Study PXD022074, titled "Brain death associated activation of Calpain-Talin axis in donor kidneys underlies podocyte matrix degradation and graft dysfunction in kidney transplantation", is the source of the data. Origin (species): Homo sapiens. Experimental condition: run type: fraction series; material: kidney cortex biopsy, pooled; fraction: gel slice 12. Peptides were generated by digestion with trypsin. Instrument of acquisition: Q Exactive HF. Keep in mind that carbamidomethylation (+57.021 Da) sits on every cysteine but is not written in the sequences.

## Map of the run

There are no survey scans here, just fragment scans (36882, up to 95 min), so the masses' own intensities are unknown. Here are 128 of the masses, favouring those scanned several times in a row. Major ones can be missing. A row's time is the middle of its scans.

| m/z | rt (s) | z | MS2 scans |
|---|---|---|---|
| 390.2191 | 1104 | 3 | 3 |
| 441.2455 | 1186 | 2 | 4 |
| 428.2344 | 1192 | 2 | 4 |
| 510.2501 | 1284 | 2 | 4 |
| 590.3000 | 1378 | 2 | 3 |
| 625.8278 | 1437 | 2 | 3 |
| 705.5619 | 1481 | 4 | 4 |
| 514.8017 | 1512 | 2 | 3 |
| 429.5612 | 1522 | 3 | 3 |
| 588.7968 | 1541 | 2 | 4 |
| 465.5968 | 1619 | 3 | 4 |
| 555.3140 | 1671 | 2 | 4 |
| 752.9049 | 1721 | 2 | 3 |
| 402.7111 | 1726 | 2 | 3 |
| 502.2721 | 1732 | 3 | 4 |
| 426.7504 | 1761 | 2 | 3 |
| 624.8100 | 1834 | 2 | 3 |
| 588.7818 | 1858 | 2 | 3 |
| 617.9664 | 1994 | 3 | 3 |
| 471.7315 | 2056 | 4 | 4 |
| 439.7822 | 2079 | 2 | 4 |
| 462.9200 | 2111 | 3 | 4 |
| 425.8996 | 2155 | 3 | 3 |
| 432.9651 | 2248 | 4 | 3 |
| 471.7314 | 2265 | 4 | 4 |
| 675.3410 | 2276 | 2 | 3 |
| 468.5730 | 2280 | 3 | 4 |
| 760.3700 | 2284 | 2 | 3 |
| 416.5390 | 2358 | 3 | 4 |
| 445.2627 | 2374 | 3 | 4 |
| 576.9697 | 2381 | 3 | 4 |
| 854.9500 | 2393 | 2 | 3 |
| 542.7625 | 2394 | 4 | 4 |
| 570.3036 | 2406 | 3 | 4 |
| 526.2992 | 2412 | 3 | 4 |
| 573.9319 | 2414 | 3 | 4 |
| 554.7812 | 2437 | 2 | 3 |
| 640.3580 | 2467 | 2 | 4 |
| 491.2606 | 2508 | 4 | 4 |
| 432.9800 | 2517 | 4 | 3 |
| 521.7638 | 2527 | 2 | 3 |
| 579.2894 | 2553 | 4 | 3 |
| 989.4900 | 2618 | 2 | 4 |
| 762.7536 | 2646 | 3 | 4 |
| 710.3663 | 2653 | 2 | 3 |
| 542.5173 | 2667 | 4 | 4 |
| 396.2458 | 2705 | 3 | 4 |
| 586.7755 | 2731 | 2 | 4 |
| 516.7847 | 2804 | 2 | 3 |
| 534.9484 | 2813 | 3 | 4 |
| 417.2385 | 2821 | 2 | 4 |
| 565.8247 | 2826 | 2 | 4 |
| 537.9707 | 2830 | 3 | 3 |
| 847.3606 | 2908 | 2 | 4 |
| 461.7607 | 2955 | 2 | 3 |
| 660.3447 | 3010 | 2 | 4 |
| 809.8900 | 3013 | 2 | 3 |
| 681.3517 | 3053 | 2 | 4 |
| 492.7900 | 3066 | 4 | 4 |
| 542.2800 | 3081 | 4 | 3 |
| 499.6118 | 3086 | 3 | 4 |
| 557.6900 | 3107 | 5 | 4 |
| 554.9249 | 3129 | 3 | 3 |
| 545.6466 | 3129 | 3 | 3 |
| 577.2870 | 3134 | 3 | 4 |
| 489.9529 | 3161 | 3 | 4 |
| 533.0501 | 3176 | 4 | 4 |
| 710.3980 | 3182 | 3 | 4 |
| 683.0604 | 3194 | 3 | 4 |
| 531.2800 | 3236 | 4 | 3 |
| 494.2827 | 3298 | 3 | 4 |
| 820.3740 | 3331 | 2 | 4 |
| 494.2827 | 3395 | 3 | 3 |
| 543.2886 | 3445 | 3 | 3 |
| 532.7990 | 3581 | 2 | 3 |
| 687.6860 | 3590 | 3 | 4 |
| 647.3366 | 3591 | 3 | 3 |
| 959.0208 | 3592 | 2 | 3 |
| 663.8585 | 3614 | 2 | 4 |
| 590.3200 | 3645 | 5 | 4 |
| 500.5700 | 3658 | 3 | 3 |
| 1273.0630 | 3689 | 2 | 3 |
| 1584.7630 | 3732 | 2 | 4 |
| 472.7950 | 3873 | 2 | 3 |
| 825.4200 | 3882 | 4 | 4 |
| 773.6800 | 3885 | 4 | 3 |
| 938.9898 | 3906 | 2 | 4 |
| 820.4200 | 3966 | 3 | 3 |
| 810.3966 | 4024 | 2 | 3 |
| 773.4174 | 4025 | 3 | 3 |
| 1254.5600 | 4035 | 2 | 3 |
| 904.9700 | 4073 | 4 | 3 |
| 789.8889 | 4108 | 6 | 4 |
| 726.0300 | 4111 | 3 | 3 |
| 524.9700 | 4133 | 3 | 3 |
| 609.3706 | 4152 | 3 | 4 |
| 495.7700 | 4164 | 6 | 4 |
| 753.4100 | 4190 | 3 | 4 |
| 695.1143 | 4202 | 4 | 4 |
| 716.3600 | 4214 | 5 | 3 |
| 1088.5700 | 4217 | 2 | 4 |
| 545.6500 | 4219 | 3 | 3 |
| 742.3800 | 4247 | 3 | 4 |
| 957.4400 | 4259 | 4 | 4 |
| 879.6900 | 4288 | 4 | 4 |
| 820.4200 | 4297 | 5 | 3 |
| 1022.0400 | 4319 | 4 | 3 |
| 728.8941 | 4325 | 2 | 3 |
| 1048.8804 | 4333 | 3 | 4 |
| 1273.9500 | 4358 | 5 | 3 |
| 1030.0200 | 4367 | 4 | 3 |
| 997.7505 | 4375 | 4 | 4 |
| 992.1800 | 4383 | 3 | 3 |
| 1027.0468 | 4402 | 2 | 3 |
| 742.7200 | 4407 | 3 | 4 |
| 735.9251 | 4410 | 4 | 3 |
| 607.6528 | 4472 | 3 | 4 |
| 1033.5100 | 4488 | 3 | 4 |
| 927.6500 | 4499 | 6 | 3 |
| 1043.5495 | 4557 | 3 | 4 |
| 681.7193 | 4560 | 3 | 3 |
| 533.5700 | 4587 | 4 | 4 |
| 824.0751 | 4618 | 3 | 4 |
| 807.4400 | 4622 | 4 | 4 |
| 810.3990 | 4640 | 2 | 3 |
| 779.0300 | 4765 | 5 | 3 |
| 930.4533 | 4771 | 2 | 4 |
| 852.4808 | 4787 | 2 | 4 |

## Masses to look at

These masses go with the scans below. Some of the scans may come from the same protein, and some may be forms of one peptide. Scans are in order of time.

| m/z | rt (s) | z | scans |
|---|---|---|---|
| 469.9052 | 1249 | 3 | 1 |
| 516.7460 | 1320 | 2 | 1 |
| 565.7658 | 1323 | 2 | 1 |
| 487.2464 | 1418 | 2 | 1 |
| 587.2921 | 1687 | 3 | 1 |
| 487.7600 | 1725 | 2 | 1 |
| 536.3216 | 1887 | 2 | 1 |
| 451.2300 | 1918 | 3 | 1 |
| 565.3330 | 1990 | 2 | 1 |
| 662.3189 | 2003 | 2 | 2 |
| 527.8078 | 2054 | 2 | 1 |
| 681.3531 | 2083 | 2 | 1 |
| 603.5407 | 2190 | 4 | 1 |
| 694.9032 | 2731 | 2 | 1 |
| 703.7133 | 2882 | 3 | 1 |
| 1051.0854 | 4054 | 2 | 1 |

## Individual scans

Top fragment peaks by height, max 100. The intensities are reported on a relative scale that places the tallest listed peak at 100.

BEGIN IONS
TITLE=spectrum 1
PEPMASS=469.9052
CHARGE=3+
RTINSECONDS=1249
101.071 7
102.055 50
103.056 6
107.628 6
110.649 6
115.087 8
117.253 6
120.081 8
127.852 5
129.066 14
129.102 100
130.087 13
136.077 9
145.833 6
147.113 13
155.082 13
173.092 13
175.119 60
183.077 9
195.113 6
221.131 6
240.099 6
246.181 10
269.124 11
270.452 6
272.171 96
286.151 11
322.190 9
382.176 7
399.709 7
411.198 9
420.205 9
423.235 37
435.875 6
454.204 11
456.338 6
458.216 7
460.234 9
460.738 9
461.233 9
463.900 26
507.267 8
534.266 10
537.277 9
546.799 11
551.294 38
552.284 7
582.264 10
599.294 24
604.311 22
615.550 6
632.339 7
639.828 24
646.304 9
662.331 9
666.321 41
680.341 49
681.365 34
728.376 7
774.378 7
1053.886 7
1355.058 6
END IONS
Peptide: EADRQKEQTFR
Probability: 99%
Competing matches: none
Annotation: Imm-Q 101.071 | a1 102.055 | Imm-F 120.081 | a2 173.092 | y1 175.119 | b2-H2O 183.077 | y2 322.190 | b7-H2O++ 420.205 | y3 423.235 | b4-H2O 454.204 | y7-NH3++ 460.234 | y7-NH3++ isotope 460.738 | precursor-H2O+++ 463.900 | y4-NH3 534.266 | y8++ 546.799 | y4 551.294 | b5-H2O 582.264 | y9++ 604.311 | y10++ 639.828 | y5-H2O 662.331 | y5 680.341 | b6 728.376

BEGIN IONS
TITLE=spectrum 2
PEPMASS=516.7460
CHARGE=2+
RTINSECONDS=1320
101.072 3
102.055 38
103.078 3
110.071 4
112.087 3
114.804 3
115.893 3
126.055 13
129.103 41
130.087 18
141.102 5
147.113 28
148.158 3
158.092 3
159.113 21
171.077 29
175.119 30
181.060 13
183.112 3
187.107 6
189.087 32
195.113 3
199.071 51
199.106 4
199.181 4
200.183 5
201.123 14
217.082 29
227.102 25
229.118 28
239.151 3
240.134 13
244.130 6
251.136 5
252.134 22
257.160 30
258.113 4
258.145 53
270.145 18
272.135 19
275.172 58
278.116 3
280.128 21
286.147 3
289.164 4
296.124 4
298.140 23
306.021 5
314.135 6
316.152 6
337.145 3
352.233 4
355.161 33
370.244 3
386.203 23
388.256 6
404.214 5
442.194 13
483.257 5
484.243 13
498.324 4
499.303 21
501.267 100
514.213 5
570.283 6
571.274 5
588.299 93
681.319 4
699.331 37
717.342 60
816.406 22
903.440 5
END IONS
Peptide: ESVESPEQK
Probability: 99%
Competing matches: none
Annotation: Imm-Q 101.072 | a1 102.055 | y1-H2O 129.103 | y1-NH3 130.087 | y1 147.113 | internal SV-CO 159.113 | internal SV 187.107 | a2 189.087 | b2-H2O 199.071 | internal PE-CO 199.106 | internal VE-CO 201.123 | b2 217.082 | internal PE 227.102 | internal VE 229.118 | y4++ 251.136 | y2-H2O 257.160 | y2-NH3 258.145 | y2 275.172 | internal ESP-H2O 296.124 | b3-H2O 298.140 | internal ESP 314.135 | b3 316.152 | internal PEQ 355.161 | y3-H2O 386.203 | y3 404.214 | internal SPEQ 442.194 | y4-H2O 483.257 | y4-NH3 484.243 | y4 501.267 | b5-H2O 514.213 | y5-H2O 570.283 | y5-NH3 571.274 | y5 588.299 | y6-H2O 699.331 | y6 717.342 | y7 816.406 | y8 903.440

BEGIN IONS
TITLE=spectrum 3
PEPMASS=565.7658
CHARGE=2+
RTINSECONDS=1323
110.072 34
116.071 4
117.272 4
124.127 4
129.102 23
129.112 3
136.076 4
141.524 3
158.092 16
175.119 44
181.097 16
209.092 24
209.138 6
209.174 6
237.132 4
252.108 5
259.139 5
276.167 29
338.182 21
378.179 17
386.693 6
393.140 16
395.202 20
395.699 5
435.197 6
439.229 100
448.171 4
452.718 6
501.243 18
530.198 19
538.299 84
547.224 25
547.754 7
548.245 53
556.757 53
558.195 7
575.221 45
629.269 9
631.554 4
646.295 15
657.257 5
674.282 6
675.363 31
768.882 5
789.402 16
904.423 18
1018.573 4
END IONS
Peptide: EPDNHVYTR
Probability: 99%
Competing matches: none
Annotation: Imm-H 110.072 | Imm-R 129.112 | Imm-Y 136.076 | y1-NH3 158.092 | y1 175.119 | b2-H2O 209.092 | internal NH 252.108 | y2-NH3 259.139 | y2 276.167 | y5++ 338.182 | y6-NH3++ 386.693 | y6++ 395.202 | y3 439.229 | y7++ 452.718 | y8++ 501.243 | y4 538.299 | precursor-H2O++ 556.757 | b5-H2O 575.221 | b6-H2O 674.282 | y5 675.363 | y6 789.402 | y7 904.423

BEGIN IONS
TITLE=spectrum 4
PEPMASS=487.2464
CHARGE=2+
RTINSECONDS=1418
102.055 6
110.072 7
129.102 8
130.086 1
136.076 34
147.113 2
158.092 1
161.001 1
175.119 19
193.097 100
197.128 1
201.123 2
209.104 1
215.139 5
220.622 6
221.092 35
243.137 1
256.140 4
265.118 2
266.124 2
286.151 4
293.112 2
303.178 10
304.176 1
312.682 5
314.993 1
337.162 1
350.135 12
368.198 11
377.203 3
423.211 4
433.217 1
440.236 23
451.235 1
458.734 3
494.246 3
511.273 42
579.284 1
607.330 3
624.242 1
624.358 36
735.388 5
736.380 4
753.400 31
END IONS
Peptide: GYELAHQR
Probability: 99%
Competing matches: none
Annotation: Imm-E 102.055 | Imm-H 110.072 | Imm-Y 136.076 | y1-NH3 158.092 | y1 175.119 | a2 193.097 | internal AH 209.104 | b2 221.092 | y4++ 256.140 | internal YE-CO 265.118 | internal HQ 266.124 | y2-NH3 286.151 | internal YE 293.112 | y2 303.178 | y5++ 312.682 | internal AHQ 337.162 | b3 350.135 | y6-H2O++ 368.198 | y6++ 377.203 | y3-NH3 423.211 | y3 440.236 | y7++ 458.734 | y4-NH3 494.246 | y4 511.273 | y5-NH3 607.330 | y5 624.358 | y6-H2O 735.388 | y6-NH3 736.380 | y6 753.400

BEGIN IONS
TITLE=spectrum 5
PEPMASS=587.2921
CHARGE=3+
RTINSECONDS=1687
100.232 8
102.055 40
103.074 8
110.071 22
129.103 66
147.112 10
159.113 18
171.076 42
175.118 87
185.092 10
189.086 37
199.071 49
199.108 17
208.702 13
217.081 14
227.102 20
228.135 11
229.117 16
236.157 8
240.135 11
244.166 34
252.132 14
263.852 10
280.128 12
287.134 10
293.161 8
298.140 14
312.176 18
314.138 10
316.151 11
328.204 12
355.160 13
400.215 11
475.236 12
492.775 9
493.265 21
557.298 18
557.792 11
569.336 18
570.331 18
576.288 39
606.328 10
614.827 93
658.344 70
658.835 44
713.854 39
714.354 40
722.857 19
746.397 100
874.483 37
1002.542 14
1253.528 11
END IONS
Compared with scan 2, the neutral mass is about 727.38 Da heavier. Recurring here: that scan's b2 and b3. Shifted by that mass, divided by the ion's charge: scan 2's y1 to 874.483 (y7 here), y2 to 1002.542 (y8 here), y4++ to 614.827 (y10++ here).
Peptide: ESVESPEQKGLTYHR
Probability: 99%
Competing matches: none
Annotation: a1 102.055 | Imm-H 110.071 | y1 175.118 | internal SP 185.092 | a2 189.086 | b2-H2O 199.071 | internal PE-CO 199.108 | b2 217.081 | internal PE 227.102 | internal VE 229.117 | b3-H2O 298.140 | y2 312.176 | b3 316.151 | internal PEQ 355.160 | y3 475.236 | y8-H2O++ 492.775 | y8-NH3++ 493.265 | y9-H2O++ 557.298 | y9-NH3++ 557.792 | y4 576.288 | y10++ 614.827 | y11++ 658.344 | y12-H2O++ 713.854 | y12-NH3++ 714.354 | y12++ 722.857 | y6 746.397 | y7 874.483 | y8 1002.542

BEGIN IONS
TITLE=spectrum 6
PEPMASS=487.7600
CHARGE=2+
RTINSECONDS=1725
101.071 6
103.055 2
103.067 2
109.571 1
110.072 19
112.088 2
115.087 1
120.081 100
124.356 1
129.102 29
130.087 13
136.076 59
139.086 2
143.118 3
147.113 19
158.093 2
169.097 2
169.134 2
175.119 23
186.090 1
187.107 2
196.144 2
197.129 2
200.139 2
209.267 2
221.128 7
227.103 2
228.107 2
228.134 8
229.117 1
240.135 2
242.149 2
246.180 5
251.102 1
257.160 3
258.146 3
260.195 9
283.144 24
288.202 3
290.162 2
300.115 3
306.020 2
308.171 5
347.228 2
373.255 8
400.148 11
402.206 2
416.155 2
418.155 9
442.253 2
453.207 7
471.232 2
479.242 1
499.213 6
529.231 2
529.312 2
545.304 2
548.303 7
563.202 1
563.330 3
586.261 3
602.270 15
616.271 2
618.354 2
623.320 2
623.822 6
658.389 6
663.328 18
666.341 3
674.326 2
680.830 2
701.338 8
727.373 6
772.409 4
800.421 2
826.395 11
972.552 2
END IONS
Peptide: CRLGDVVR
Probability: 90%
Competing matches: none
Annotation: Imm-R-NH3 112.088 | y1-NH3 158.093 | y1 175.119 | y2-NH3 257.160 | b2-NH3 300.115 | y3 373.255 | precursor-NH3++ 479.242 | y5 545.304 | b5 602.270 | y6 658.389 | b6 701.338 | a7 772.409 | b7 800.421
Probable co-eluting peptide: FYDSNTVK (2+), giving y1 147.113 | y2 246.180 | y3 347.228 | y5 548.303 | y6 663.328 | y7 826.395

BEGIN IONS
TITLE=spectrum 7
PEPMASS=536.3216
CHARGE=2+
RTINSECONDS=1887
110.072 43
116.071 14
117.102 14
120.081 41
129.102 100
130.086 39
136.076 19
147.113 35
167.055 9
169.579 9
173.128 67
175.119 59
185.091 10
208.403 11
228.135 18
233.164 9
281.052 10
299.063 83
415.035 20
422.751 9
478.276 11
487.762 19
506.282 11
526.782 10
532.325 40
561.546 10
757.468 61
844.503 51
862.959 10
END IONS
Peptide: VQSPKPLFR
Probability: 65%
Competing matches: something else (prob. 35%)
Annotation: Imm-F 120.081 | y1 175.119 | b2 228.135 | y7++ 422.751 | y8-NH3++ 478.276 | y4 532.325 | y6 757.468 | y7 844.503

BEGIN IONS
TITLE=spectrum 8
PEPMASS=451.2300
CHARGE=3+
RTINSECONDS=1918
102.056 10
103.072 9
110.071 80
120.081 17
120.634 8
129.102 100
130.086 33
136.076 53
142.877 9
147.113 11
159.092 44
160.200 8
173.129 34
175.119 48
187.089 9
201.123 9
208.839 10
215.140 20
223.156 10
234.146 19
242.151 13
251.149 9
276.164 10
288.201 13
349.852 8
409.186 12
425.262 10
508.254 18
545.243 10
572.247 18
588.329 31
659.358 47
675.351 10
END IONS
Peptide: no peptide assigned

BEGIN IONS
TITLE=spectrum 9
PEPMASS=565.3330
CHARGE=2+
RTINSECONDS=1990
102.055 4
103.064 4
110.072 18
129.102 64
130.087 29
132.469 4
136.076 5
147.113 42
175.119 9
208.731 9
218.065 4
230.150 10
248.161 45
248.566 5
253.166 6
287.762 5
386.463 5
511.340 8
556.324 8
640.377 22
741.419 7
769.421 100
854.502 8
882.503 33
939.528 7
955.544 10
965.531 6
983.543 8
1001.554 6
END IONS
Peptide: LRLQEEITK
Probability: 99%
Competing matches: none
Annotation: Imm-E 102.055 | y1-H2O 129.102 | y1-NH3 130.087 | y1 147.113 | y2-H2O 230.150 | y2 248.161 | b2-NH3 253.166 | b4 511.340 | precursor-H2O++ 556.324 | b5 640.377 | b6 769.421 | b7 882.503 | b8-H2O 965.531 | b8 983.543

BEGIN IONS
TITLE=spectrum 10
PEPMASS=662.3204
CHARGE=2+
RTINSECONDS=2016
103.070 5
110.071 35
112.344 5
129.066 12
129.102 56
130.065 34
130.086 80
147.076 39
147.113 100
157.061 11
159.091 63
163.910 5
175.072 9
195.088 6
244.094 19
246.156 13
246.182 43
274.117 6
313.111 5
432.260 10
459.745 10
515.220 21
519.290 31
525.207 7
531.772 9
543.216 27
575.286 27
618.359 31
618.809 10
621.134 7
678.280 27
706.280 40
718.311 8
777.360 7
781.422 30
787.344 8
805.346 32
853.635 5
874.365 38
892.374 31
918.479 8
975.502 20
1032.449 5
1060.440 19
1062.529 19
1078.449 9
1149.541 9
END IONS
Peptide: SSSSGHYVSWVK
Probability: 99%
Competing matches: none
Annotation: Imm-H 110.071 | y1-H2O 129.102 | y1-NH3 130.086 | a2 147.076 | y1 147.113 | b2-H2O 157.061 | Imm-W 159.091 | b2 175.072 | internal GH 195.088 | b3-H2O 244.094 | y2 246.182 | internal SW 274.117 | y3 432.260 | y7++ 459.745 | a6 515.220 | y4 519.290 | b6-H2O 525.207 | y9++ 531.772 | b6 543.216 | y10++ 575.286 | y5 618.359 | y11++ 618.809 | a7 678.280 | b7 706.280 | y6 781.422 | b8-H2O 787.344 | b8 805.346 | b9-H2O 874.365 | b9 892.374 | y7 918.479 | y8 975.502 | b10-H2O 1060.440 | y9 1062.529 | b10 1078.449

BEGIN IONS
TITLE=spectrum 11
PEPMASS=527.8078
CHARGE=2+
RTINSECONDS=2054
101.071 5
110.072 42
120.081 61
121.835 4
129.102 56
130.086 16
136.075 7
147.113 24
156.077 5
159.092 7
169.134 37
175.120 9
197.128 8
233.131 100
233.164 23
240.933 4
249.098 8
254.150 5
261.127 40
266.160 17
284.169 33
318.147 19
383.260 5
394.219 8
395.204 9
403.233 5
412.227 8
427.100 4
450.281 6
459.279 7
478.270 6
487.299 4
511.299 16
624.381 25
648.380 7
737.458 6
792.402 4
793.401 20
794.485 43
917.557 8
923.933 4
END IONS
Peptide: M[+15.9949]LGILVQHK
Probability: 99%
Competing matches: none
Annotation: Imm-Q 101.071 | Imm-H 110.072 | y1-H2O 129.102 | y1-NH3 130.086 | y1 147.113 | b2-CH4SO 197.128 | a2 233.131 | b3-CH4SO 254.150 | b2 261.127 | y2-H2O 266.160 | y2 284.169 | b3 318.147 | y3-H2O 394.219 | y3-NH3 395.204 | y3 412.227 | y4 511.299 | y5 624.381 | y6 737.458 | y7 794.485

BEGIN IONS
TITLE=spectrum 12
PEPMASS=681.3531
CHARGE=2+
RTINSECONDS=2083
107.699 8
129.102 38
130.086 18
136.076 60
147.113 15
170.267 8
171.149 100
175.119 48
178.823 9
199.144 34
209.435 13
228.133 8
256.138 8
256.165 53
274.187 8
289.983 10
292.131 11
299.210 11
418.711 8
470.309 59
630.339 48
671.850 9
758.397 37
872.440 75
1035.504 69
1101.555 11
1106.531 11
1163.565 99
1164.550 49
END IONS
Peptide: VVGAYNQCPVVR
Probability: 99%
Competing matches: none
Annotation: Imm-Y 136.076 | a2 171.149 | y1 175.119 | b2 199.144 | internal VGA 228.133 | b3 256.165 | y2 274.187 | internal GAY 292.131 | y4 470.309 | y5 630.339 | y6 758.397 | y7 872.440 | y8 1035.504 | y9 1106.531 | y10 1163.565

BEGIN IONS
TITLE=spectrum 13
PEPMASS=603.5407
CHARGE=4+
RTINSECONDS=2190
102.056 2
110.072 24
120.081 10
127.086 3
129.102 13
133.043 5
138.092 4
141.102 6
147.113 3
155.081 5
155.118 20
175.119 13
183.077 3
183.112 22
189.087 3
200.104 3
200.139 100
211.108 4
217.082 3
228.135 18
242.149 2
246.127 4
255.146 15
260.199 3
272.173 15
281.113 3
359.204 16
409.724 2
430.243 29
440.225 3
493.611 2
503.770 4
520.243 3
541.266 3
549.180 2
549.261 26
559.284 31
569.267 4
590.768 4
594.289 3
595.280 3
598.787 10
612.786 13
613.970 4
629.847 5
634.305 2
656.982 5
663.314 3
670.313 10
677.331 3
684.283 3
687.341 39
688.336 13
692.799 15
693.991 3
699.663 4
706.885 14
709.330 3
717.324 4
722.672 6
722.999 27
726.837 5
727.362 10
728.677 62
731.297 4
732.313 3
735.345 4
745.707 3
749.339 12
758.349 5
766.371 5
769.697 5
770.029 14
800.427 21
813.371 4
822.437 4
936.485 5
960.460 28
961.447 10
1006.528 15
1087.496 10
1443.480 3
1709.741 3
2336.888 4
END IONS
Peptide: NLSEENRDKLDHCLQEASPR
Probability: 99%
Competing matches: none
Annotation: Imm-E 102.056 | Imm-H 110.072 | Imm-C(cam) 133.043 | y1 175.119 | internal SE-CO 189.087 | a2 200.139 | b2-NH3 211.108 | internal SE 217.082 | b2 228.135 | internal LQ 242.149 | y2-NH3 255.146 | y2 272.173 | y3 359.204 | y4 430.243 | y5-H2O 541.266 | y9++ 549.261 | y5 559.284 | y11++ 663.314 | y6-NH3 670.313 | y6 687.341 | y17+++ 699.663 | y12++ 727.362 | y18+++ 728.677 | y19+++ 766.371 | y7 800.427 | y8 960.460

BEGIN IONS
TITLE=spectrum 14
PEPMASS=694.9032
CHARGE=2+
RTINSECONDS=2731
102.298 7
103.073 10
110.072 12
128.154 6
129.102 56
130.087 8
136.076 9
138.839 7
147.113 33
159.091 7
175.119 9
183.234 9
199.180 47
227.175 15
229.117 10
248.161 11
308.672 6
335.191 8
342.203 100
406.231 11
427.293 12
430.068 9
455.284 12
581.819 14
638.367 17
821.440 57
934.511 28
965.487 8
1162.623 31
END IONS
Peptide: ILDLLKGTEASTK
Probability: 99%
Competing matches: none
Annotation: y1-H2O 129.102 | y1-NH3 130.087 | y1 147.113 | a2 199.180 | b2 227.175 | internal LD 229.117 | y2 248.161 | y3 335.191 | b3 342.203 | y4 406.231 | a4 427.293 | b4 455.284 | y11++ 581.819 | y12++ 638.367 | y8 821.440 | y9 934.511 | y11 1162.623

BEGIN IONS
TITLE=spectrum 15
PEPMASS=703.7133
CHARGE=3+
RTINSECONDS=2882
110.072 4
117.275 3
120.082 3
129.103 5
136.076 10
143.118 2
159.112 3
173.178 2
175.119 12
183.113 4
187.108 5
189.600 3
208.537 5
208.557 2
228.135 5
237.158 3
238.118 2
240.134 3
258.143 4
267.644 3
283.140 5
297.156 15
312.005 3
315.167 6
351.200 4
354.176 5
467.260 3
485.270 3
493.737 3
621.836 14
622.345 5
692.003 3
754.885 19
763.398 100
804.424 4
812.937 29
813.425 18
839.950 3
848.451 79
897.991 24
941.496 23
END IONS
Peptide: GGLSVAVPGEIRGYELAHQR
Probability: 90%
Competing matches: none
Annotation: Imm-H 110.072 | Imm-Y 136.076 | internal SV-CO 159.112 | y1 175.119 | internal SV 187.108 | b3 228.135 | internal GLS-H2O 240.134 | internal GLS 258.143 | b4-H2O 297.156 | b4 315.167 | b6-H2O 467.260 | b6 485.270 | y10++ 621.836 | y13-NH3++ 754.885 | y13++ 763.398 | y14-NH3++ 804.424 | y14++ 812.937 | y15-NH3++ 839.950 | y15++ 848.451 | y16++ 897.991 | y17++ 941.496

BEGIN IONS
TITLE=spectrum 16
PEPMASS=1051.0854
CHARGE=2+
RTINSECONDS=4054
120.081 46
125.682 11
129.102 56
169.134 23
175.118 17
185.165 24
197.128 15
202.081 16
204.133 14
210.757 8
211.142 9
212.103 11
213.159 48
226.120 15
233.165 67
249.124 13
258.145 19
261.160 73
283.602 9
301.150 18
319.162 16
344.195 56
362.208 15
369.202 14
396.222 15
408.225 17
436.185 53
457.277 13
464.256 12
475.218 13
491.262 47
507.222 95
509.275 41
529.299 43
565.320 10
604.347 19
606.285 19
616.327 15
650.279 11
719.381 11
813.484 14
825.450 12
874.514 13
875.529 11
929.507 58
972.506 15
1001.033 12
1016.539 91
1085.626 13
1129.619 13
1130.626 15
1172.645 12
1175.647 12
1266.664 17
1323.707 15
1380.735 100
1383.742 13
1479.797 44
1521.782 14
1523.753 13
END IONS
Peptide: FIFTLVGGHISPLLVACEK
Probability: 90%
Competing matches: none
Annotation: Imm-F 120.081 | y1-H2O 129.102 | internal LV-CO 185.165 | internal PL 211.142 | internal LV 213.159 | a2 233.165 | internal FT 249.124 | y2-H2O 258.145 | b2 261.160 | internal IFT-H2O 344.195 | internal IFT 362.208 | b3 408.225 | y3 436.185 | b4-H2O 491.262 | y4 507.222 | b4 509.275 | y10++ 565.320 | b5-H2O 604.347 | y5 606.285 | y6 719.381 | y8 929.507 | y9 1016.539 | b10 1085.626 | y10 1129.619 | y10 isotope 1130.626 | b11 1172.645 | y11 1266.664 | y12 1323.707 | y13 1380.735 | y14 1479.797

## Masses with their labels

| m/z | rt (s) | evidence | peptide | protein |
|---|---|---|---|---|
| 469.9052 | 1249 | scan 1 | EADRQKEQTFR | ILVBL |
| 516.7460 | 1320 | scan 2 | ESVESPEQK | GGT1 |
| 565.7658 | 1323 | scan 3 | EPDNHVYTR | GGT1 (or a close relative) |
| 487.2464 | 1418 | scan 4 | GYELAHQR | GGT1 (or a close relative) |
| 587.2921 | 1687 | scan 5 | ESVESPEQKGLTYHR | GGT1 |
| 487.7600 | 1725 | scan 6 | CRLGDVVR | GHDC |
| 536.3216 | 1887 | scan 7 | VQSPKPLFR (uncertain) | PCYOX1L, if the peptide is right |
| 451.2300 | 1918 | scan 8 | unassigned | - |
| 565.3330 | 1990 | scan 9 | LRLQEEITK | USP14 |
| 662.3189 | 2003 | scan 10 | SSSSGHYVSWVK | USP14 |
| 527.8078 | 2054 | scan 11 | M[+15.9949]LGILVQHK | DGLUCY |
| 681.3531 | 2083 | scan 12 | VVGAYNQCPVVR | GHDC |
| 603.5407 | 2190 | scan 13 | NLSEENRDKLDHCLQEASPR | GHDC |
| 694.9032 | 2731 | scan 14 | ILDLLKGTEASTK | CDK5RAP3 |
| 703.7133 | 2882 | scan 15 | GGLSVAVPGEIRGYELAHQR | GGT1 (or a close relative) |
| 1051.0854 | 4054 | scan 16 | FIFTLVGGHISPLLVACEK | ILVBL |

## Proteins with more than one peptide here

- Scans 1 and 16: 2 peptides of 2-hydroxyacyl-CoA lyase 2 (ILVBL, A1L0T0). These scans cover residues 69-87 and 424-434 of its 632 residues.
- Scans 2, 3, 4, 5 and 15: 5 peptides of Glutathione hydrolase 1 proenzyme (GGT1, P19440). These scans cover residues 32-40, 128-147 and 301-315 of its 569 residues. 3 of the peptides could also come from a close relative.
- Scans 6, 12 and 13: 3 peptides of GH3 domain-containing protein (GHDC, Q8N2G8). These scans cover residues 362-381 and 450-469 of its 530 residues.
- Scans 9 and 10: 2 peptides of Ubiquitin carboxyl-terminal hydrolase 14 (USP14, P54578). These scans cover residues 292-300 and 430-441 of its 494 residues.